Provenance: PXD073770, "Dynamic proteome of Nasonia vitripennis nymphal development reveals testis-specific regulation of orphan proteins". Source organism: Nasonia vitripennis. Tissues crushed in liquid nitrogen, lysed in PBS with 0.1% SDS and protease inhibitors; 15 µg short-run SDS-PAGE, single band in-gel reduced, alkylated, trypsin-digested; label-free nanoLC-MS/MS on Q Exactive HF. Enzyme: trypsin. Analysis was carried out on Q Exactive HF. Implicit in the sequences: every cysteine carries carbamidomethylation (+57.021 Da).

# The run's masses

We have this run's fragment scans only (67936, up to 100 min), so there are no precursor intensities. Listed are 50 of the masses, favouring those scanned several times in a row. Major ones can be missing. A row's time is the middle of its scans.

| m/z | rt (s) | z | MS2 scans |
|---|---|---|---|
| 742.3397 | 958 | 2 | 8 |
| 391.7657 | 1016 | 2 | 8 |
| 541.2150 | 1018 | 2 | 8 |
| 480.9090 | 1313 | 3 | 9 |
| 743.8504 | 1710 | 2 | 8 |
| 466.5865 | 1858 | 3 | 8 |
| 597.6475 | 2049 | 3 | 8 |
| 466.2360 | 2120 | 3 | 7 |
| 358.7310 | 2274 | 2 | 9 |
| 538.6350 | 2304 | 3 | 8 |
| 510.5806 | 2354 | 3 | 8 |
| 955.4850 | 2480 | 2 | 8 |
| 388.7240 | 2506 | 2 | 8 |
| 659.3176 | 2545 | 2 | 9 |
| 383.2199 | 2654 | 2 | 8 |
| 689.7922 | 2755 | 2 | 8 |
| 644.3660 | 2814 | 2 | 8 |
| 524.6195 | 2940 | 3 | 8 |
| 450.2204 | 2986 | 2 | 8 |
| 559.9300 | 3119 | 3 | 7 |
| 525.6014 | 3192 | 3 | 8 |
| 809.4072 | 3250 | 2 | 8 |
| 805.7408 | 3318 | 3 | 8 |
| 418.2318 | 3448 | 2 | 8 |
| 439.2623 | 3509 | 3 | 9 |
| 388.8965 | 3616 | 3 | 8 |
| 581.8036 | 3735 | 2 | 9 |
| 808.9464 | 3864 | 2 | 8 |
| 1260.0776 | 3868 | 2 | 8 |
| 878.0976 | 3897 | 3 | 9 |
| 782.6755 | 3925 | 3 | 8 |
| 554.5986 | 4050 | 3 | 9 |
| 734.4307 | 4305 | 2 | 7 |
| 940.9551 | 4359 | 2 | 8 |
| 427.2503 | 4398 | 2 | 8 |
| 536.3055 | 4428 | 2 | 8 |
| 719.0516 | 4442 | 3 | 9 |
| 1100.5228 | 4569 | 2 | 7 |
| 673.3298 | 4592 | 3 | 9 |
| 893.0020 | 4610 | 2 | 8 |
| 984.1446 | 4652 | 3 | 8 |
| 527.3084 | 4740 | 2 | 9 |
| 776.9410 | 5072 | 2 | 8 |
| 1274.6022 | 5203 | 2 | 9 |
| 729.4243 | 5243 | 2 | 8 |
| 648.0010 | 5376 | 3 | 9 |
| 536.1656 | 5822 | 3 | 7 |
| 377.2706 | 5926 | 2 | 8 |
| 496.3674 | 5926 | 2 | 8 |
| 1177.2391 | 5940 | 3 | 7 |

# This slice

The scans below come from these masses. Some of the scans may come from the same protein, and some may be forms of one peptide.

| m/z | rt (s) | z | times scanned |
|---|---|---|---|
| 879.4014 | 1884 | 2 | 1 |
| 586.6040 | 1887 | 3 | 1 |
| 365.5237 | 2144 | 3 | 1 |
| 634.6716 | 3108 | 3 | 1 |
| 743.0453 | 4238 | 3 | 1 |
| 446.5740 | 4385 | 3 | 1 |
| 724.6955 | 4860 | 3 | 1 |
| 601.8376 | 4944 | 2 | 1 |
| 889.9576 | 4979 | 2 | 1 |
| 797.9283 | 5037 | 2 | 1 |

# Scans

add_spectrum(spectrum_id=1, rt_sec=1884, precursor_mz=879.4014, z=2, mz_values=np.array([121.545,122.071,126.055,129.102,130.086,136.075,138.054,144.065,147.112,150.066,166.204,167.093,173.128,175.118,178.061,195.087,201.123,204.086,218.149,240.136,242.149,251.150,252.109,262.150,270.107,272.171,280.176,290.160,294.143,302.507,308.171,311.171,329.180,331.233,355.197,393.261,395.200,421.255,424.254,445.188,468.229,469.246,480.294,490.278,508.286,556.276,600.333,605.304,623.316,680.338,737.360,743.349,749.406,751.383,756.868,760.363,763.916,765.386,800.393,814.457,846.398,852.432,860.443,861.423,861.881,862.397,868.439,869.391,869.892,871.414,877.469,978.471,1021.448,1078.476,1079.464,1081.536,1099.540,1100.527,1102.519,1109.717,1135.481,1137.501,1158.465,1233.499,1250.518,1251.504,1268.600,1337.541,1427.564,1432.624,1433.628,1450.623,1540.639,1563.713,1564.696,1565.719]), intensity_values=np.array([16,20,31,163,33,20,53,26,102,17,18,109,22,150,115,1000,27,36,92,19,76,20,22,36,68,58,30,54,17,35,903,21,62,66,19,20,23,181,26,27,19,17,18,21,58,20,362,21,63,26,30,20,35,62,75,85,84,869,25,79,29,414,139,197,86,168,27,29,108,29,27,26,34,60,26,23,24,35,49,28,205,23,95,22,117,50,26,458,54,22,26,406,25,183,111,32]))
Peptide: GHIISDGGCTCPGDIAK, probability 0.99
Protein: GMP reductase (100119268, A0A7M7LJ88)
Identified fragments:
- 195.09: b2
- 308.17: b3
- 1337.54: y13
- 1450.62: y14
- 600.33: y6
- 1135.48: y11
- 1563.71: y15
- 421.26: b4
- 129.10: y1-H2O
- 1250.52: y12
- 167.09: a2
- 147.11: y1
- 1158.47: b11
- 218.15: y2
- 760.36: y7
- 270.11: PGD internal
- 331.23: y3
- 623.32: b6
- 1078.48: y10
- 508.29: b5
- 290.16: b3-H2O
- 1427.56: b14
- 1021.45: y9
- 130.09: y1-NH3
- 737.36: b8
- 280.18: a3
- 201.12: y2-NH3
- 680.34: b7
- 1433.63: y14-H2O iso1
- 1540.64: b15
- 1432.62: y14-H2O
- 1233.50: y12-NH3
- 605.30: b6-H2O
- 490.28: b5-H2O
- 251.15: HI internal
- 393.26: a4
- 480.29: a5

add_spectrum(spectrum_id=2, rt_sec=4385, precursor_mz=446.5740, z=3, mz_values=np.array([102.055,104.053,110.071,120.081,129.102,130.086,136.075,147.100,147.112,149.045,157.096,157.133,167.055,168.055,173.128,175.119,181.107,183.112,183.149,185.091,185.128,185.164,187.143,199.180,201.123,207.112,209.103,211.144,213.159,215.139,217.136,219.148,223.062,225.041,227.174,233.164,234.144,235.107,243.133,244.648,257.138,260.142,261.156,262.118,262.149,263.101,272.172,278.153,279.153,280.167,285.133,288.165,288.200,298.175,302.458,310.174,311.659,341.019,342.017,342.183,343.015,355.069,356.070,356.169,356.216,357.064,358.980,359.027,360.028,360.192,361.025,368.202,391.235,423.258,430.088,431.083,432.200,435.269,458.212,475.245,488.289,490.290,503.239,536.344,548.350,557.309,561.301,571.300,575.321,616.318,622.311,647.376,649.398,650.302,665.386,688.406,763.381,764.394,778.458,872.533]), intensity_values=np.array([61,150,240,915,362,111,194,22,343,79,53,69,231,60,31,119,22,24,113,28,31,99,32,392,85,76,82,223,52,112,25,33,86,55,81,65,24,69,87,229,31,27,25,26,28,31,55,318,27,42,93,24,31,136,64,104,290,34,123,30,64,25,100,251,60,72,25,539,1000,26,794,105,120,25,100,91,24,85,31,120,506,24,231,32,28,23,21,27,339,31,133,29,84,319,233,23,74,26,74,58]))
Peptide: FAHFFISPLMK, probability 0.99
Protein: Fork-head domain-containing protein (A0A7M7T6Q7)
Identified fragments:
- 120.08: imm F
- 488.29: y4
- 129.10: y1-H2O
- 147.11: y1
- 575.32: y5
- 650.30: b5
- 278.15: y2
- 356.17: b3
- 110.07: imm H
- 503.24: b4
- 244.65: y4 2+
- 104.05: imm M
- 298.18: ISP internal
- 622.31: a5
- 475.25: a4
- 391.24: y3
- 130.09: y1-NH3
- 763.38: b6
- 280.17: ISP-H2O internal
- 342.18: PLM internal
- 260.14: y2-H2O
- 432.20: HFF internal
- 288.17: y5 2+
- 557.31: y5-H2O
- 688.41: y6

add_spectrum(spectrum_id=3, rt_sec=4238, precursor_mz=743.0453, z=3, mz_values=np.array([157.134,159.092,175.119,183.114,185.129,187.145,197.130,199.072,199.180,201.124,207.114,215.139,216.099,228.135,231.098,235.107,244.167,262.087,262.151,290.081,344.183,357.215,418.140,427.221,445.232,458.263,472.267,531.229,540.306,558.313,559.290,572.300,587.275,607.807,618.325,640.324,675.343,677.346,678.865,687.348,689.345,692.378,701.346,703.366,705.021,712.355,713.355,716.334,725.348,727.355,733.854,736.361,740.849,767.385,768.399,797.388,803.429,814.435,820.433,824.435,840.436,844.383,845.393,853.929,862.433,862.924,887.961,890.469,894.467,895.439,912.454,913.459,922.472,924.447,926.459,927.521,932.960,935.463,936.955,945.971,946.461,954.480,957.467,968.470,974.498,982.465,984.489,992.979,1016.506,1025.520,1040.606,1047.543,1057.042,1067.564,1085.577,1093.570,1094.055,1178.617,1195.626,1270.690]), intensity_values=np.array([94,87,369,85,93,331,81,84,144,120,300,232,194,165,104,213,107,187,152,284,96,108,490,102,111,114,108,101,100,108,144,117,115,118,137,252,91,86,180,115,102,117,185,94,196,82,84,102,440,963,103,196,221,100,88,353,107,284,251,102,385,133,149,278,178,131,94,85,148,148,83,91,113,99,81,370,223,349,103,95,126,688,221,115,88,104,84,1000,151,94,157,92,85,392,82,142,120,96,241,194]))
Peptide: unknown
Several fragments fit a peptide of similar m/z: CEQLNISGNFFR, charge 2, m/z 742.85; its peaks: y1 175.12, b2 290.08, b3 418.14, y5 640.32, y6 727.36, y7 840.44, y8 954.48, y9 1067.56, y10 1195.63

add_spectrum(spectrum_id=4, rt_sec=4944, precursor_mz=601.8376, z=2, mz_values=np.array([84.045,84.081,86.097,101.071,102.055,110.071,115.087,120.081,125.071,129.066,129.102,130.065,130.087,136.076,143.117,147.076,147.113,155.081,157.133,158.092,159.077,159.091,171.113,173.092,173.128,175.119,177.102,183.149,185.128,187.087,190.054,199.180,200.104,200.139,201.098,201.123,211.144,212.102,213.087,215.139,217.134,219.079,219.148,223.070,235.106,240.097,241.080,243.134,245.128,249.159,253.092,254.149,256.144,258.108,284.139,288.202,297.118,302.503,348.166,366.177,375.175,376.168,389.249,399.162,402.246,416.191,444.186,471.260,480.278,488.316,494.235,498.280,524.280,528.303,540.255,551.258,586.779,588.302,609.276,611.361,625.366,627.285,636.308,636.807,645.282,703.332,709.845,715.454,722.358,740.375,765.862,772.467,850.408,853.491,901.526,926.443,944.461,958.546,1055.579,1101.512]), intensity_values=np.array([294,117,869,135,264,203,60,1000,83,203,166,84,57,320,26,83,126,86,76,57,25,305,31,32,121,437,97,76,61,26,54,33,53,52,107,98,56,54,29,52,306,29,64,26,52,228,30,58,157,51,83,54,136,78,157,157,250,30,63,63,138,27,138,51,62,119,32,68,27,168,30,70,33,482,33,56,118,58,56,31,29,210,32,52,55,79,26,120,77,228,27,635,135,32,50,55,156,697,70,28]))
Peptide: FPWGNLVTLR, probability 0.99
Protein: Fork-head domain-containing protein (A0A7M7T6Q7)
Identified fragments:
- 120.08: imm F
- 86.10: imm L/I
- 958.55: y8
- 772.47: y7
- 528.30: y9 2+
- 175.12: y1
- 217.13: a2
- 159.09: imm W
- 488.32: y4
- 245.13: b2
- 284.14: PW internal
- 288.20: y2
- 389.25: y3
- 256.14: PW-CO internal
- 173.13: VT-CO internal
- 201.12: VT internal
- 471.26: y8-NH3 2+
- 158.09: y1-NH3
- 215.14: TL internal

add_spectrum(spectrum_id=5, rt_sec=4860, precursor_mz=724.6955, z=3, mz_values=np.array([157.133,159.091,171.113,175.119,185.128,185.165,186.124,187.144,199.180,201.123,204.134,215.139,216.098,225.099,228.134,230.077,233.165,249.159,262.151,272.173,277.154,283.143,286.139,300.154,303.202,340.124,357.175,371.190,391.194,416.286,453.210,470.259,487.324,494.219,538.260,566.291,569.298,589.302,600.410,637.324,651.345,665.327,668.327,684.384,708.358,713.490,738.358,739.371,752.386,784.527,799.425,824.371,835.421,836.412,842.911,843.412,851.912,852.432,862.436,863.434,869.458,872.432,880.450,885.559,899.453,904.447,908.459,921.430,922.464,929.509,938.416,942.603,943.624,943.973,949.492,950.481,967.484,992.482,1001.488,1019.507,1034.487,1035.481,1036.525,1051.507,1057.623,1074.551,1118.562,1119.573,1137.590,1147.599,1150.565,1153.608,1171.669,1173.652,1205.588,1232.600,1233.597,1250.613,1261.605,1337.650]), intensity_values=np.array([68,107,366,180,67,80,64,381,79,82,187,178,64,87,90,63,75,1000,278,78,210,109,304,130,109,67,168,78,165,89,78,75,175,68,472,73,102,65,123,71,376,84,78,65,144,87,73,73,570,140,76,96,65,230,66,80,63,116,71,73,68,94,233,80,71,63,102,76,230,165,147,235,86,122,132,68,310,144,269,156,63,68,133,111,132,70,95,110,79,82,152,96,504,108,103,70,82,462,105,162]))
Peptide: AVDALLDHSPWSQTLFESR, probability 0.99
Protein: Translocation protein SEC62 (100680472, A0A7M7GG16)
Identified fragments:
- 752.39: y6
- 538.26: y4
- 1250.61: y10
- 187.14: TL-CO internal
- 651.35: y5
- 171.11: b2
- 967.48: y8
- 286.14: b3
- 262.15: y2
- 1001.49: y17 2+
- 880.45: y7
- 922.46: b9
- 175.12: y1
- 215.14: TL internal
- 357.18: b4
- 391.19: y3
- 1337.65: y11
- 1019.51: b10
- 992.48: y17-H2O 2+
- 300.15: DAL internal
- 943.97: y16 2+
- 159.09: imm W
- 1205.59: b11
- 908.46: y15 2+
- 225.10: HS internal
- 1233.60: y10-NH3
- 843.41: y14-H2O 2+ iso1
- 453.21: LDHS internal
- 470.26: b5
- 863.43: y7-NH3
- 862.44: y7-H2O
- 899.45: y15-H2O 2+
- 1232.60: y10-H2O
- 157.13: AL-CO internal
- 185.13: AL internal
- 340.12: DHS internal
- 842.91: y14-H2O 2+
- 835.42: b8
- 216.10: SQ internal
- 904.45: b9-H2O
- 851.91: y14 2+
Apparently also in the isolation window: YINDGTALIALVGK, charge 2, m/z 724.41; its peaks: y2 204.13, b2 277.15, y3 303.20, y4 416.29, y5 487.32, y6 600.41, y7 713.49, y8 784.53, y10 942.60, y11 1057.62, y12 1171.67

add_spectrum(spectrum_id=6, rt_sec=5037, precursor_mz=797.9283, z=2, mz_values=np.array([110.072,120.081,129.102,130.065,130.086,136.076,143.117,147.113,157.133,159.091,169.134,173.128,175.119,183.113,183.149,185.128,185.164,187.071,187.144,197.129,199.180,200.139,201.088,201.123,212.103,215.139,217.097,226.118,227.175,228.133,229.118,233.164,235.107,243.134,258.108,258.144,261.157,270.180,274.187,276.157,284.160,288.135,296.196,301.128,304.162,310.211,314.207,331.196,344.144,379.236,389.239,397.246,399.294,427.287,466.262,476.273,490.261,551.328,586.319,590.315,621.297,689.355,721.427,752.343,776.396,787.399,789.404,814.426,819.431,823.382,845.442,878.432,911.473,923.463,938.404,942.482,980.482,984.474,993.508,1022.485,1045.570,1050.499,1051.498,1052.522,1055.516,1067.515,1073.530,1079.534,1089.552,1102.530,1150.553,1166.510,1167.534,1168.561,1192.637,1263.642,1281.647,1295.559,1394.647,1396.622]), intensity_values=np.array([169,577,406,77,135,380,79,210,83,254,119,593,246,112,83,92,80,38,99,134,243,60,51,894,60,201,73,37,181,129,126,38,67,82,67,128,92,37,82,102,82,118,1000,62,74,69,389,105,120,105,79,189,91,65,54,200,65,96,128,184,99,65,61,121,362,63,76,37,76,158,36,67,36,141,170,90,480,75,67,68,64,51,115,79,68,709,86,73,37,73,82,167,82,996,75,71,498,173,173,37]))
Peptide: LSILTSGFWNSIEK, probability 0.99
Protein: Fork-head domain-containing protein (A0A7M7T6Q7)
Identified fragments:
- 296.20: b3-H2O
- 1168.56: y10
- 201.12: b2
- 1067.52: y9
- 173.13: a2
- 120.08: imm F
- 1281.65: y11
- 980.48: y8
- 129.10: y1-H2O
- 314.21: b3
- 776.40: y6
- 159.09: imm W
- 199.18: IL-CO internal
- 147.11: y1
- 215.14: LT internal
- 476.27: y4
- 590.32: y5
- 227.18: IL internal
- 923.46: y7
- 130.09: y1-NH3
- 197.13: LT-H2O internal
- 258.14: y2-H2O
- 183.11: b2-H2O
- 276.16: y2
- 187.14: LT-CO internal
- 399.29: a4
- 243.13: IE internal
- 1150.55: y10-H2O
- 389.24: y3
- 1263.64: y11-H2O
- 427.29: b4
- 689.36: y12-NH3 2+
- 301.13: WN internal

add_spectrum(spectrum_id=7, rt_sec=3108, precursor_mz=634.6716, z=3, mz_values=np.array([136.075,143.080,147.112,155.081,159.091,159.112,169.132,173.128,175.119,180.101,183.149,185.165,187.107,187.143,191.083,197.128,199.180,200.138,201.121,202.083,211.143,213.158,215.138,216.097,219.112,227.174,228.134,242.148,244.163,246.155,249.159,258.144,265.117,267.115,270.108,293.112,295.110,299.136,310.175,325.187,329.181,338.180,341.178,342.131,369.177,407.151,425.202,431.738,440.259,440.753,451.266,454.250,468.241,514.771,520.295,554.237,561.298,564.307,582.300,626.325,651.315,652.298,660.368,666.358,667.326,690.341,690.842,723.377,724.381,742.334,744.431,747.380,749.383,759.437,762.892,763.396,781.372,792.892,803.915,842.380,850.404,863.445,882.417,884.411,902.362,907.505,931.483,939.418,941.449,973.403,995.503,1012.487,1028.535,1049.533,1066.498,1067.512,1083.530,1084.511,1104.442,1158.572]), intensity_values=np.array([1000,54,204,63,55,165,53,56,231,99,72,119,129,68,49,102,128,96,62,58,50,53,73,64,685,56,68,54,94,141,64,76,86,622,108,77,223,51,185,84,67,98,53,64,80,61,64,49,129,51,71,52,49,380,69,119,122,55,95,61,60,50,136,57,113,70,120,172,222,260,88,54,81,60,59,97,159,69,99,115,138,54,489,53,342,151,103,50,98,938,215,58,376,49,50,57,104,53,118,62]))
Peptide: KKPLNYYITNIEDYK, probability 0.99
Protein: Fork-head domain-containing protein (A0A7M7T6Q7)
Identified fragments:
- 136.08: imm Y
- 882.42: y7
- 995.50: y8
- 147.11: y1
- 310.18: y2
- 781.37: y6
- 907.51: b7
- 554.24: y4
- 667.33: y5
- 744.43: b6
- 325.19: PLN internal
- 329.18: ITN internal
- 425.20: y3
- 1158.57: y9
- 651.32: PLNYY internal
- 454.25: b7 2+

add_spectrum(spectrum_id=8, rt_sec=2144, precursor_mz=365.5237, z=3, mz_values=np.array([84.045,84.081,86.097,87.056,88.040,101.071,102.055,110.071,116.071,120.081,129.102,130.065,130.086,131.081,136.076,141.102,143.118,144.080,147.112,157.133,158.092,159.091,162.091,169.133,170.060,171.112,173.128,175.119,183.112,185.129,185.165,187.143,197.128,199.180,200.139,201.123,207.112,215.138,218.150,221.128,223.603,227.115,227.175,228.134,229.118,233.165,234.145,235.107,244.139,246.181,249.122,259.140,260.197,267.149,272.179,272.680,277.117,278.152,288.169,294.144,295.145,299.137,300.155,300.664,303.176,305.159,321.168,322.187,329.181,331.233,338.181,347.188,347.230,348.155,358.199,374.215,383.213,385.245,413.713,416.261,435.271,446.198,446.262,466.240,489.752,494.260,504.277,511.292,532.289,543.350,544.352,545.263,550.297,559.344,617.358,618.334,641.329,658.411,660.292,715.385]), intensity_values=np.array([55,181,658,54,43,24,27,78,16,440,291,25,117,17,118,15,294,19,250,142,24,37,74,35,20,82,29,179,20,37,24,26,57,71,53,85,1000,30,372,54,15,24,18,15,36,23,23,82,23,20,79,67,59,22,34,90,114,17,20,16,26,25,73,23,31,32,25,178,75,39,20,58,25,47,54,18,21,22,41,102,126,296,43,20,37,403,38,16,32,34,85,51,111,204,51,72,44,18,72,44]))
Peptide: SRSDVDLFR, probability 0.99
Protein: GMP reductase (100119268, A0A7M7LJ88)
Identified fragments:
- 86.10: imm L/I
- 120.08: imm F
- 446.20: b4
- 175.12: y1
- 322.19: y2
- 435.27: y3
- 550.30: y4
- 660.29: b6
- 545.26: b5
- 88.04: imm D
- 305.16: y2-NH3
- 532.29: y4-H2O
- 303.18: a3
- 158.09: y1-NH3
- 227.12: b2-NH3
- 244.14: b2
- 223.60: b4 2+

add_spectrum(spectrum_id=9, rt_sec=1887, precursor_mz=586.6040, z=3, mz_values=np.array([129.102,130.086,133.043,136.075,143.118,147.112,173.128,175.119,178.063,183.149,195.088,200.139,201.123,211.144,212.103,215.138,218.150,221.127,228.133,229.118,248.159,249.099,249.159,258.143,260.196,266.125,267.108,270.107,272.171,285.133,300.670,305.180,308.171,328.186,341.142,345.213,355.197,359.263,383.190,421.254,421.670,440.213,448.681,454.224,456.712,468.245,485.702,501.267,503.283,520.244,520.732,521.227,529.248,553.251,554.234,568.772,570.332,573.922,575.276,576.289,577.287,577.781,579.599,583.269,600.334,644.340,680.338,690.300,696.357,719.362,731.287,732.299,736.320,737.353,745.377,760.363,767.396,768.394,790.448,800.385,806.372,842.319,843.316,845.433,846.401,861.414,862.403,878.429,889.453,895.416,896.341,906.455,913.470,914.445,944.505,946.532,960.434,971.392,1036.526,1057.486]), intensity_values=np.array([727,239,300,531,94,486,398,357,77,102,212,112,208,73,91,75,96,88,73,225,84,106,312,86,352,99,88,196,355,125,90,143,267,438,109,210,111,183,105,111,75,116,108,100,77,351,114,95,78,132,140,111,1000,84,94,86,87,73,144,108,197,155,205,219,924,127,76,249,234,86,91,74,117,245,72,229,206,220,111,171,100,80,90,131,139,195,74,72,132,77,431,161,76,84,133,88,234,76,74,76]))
Same neutral mass as scan 1, in a different charge state and at about the same time. Recurring here: that scan's b3, b4, b7, b8, y1, y2, y6 and y7.
Peptide: GHIISDGGCTCPGDIAK, probability 0.99
Protein: GMP reductase (100119268, A0A7M7LJ88)
Identified fragments:
- 600.33: y6
- 129.10: y1-H2O
- 147.11: y1
- 133.04: imm C(cam)
- 308.17: b3
- 737.35: b8
- 130.09: y1-NH3
- 760.36: y7
- 195.09: b2
- 201.12: y2-NH3
- 861.41: y8
- 200.14: y2-H2O
- 421.25: b4
- 218.15: y2
- 300.67: y6 2+
- 503.28: y5
- 680.34: b7
Apparently also in the isolation window: QGTFHCQQALDYGTK, charge 3, m/z 585.27; its peaks: y2 248.16, y3 305.18, y4 468.25, y5 583.27, y6 696.36, b6 731.29, y7 767.40

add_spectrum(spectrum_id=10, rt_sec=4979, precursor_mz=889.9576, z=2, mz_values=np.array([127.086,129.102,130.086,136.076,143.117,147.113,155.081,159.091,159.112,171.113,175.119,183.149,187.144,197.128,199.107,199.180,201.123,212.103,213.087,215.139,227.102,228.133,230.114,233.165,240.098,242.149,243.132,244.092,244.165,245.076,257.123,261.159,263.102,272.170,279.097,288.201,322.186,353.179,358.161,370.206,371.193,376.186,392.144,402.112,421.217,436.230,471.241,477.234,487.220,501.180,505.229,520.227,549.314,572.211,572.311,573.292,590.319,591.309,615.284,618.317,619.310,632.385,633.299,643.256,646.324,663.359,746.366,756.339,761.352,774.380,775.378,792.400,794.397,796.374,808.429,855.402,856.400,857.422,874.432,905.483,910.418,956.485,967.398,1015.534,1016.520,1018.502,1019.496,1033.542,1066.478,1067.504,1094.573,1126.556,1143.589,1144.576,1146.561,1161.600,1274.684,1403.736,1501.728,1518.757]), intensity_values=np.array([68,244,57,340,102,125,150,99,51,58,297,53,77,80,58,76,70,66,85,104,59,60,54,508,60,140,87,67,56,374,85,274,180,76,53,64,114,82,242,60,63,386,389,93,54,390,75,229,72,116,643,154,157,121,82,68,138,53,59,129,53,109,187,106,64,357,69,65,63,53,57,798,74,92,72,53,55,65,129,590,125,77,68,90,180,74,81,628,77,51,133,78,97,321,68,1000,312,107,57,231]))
Peptide: IFDEIQQIENINFR, probability 0.99
Protein: Fork-head domain-containing protein (A0A7M7T6Q7)
Identified fragments:
- 1161.60: y9
- 792.40: y6
- 505.23: b4
- 1033.54: y8
- 905.48: y7
- 233.17: a2
- 436.23: y3
- 392.14: FDE internal
- 376.19: b3
- 245.08: DE internal
- 663.36: y5
- 1144.58: y9-NH3
- 1274.68: y10
- 175.12: y1
- 261.16: b2
- 358.16: DEI internal
- 1518.76: y12
- 477.23: a4
- 1016.52: y8-NH3
- 263.10: FD internal
- 549.31: y4
- 242.15: IQ internal
- 590.32: a5
- 874.43: b7
- 618.32: b5
- 322.19: y2
- 1403.74: y11
- 215.14: EI-CO internal
- 1143.59: y9-H2O
- 1015.53: y8-H2O
- 243.13: EI internal
- 257.12: QQ internal
- 353.18: EIQ-H2O internal
- 487.22: b4-H2O
- 746.37: b6
- 244.09: EN internal
- 646.32: y5-NH3
- 371.19: EIQ internal
- 370.21: IQQ internal
- 228.13: NI internal
- 1501.73: y12-NH3
- 775.38: y6-NH3

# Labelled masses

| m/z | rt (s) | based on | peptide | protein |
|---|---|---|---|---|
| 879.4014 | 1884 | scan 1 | GHIISDGGCTCPGDIAK | GMP reductase (A0A7M7LJ88) |
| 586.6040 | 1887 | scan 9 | GHIISDGGCTCPGDIAK | GMP reductase (A0A7M7LJ88) |
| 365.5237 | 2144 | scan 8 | SRSDVDLFR | GMP reductase (A0A7M7LJ88) |
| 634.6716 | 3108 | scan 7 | KKPLNYYITNIEDYK | Fork-head domain-containing protein (A0A7M7T6Q7) |
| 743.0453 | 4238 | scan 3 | unknown | - |
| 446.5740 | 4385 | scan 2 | FAHFFISPLMK | Fork-head domain-containing protein (A0A7M7T6Q7) |
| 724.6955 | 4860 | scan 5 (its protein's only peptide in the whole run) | AVDALLDHSPWSQTLFESR | Translocation protein SEC62 (A0A7M7GG16) (rests on one peptide) |
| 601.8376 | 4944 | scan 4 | FPWGNLVTLR | Fork-head domain-containing protein (A0A7M7T6Q7) |
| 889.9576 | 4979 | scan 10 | IFDEIQQIENINFR | Fork-head domain-containing protein (A0A7M7T6Q7) |
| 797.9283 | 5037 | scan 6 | LSILTSGFWNSIEK | Fork-head domain-containing protein (A0A7M7T6Q7) |

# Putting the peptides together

- Scans 1, 8 and 9: 2 peptides of GMP reductase (100119268, A0A7M7LJ88). These scans cover residues 26-34 and 214-230 of its 348 residues.
- Scans 2, 4, 6, 7 and 10: 5 peptides of Fork-head domain-containing protein (A0A7M7T6Q7). These scans cover residues 954-964, 1007-1016, 1205-1218, 1484-1497 and 1792-1806 of its 1820 residues.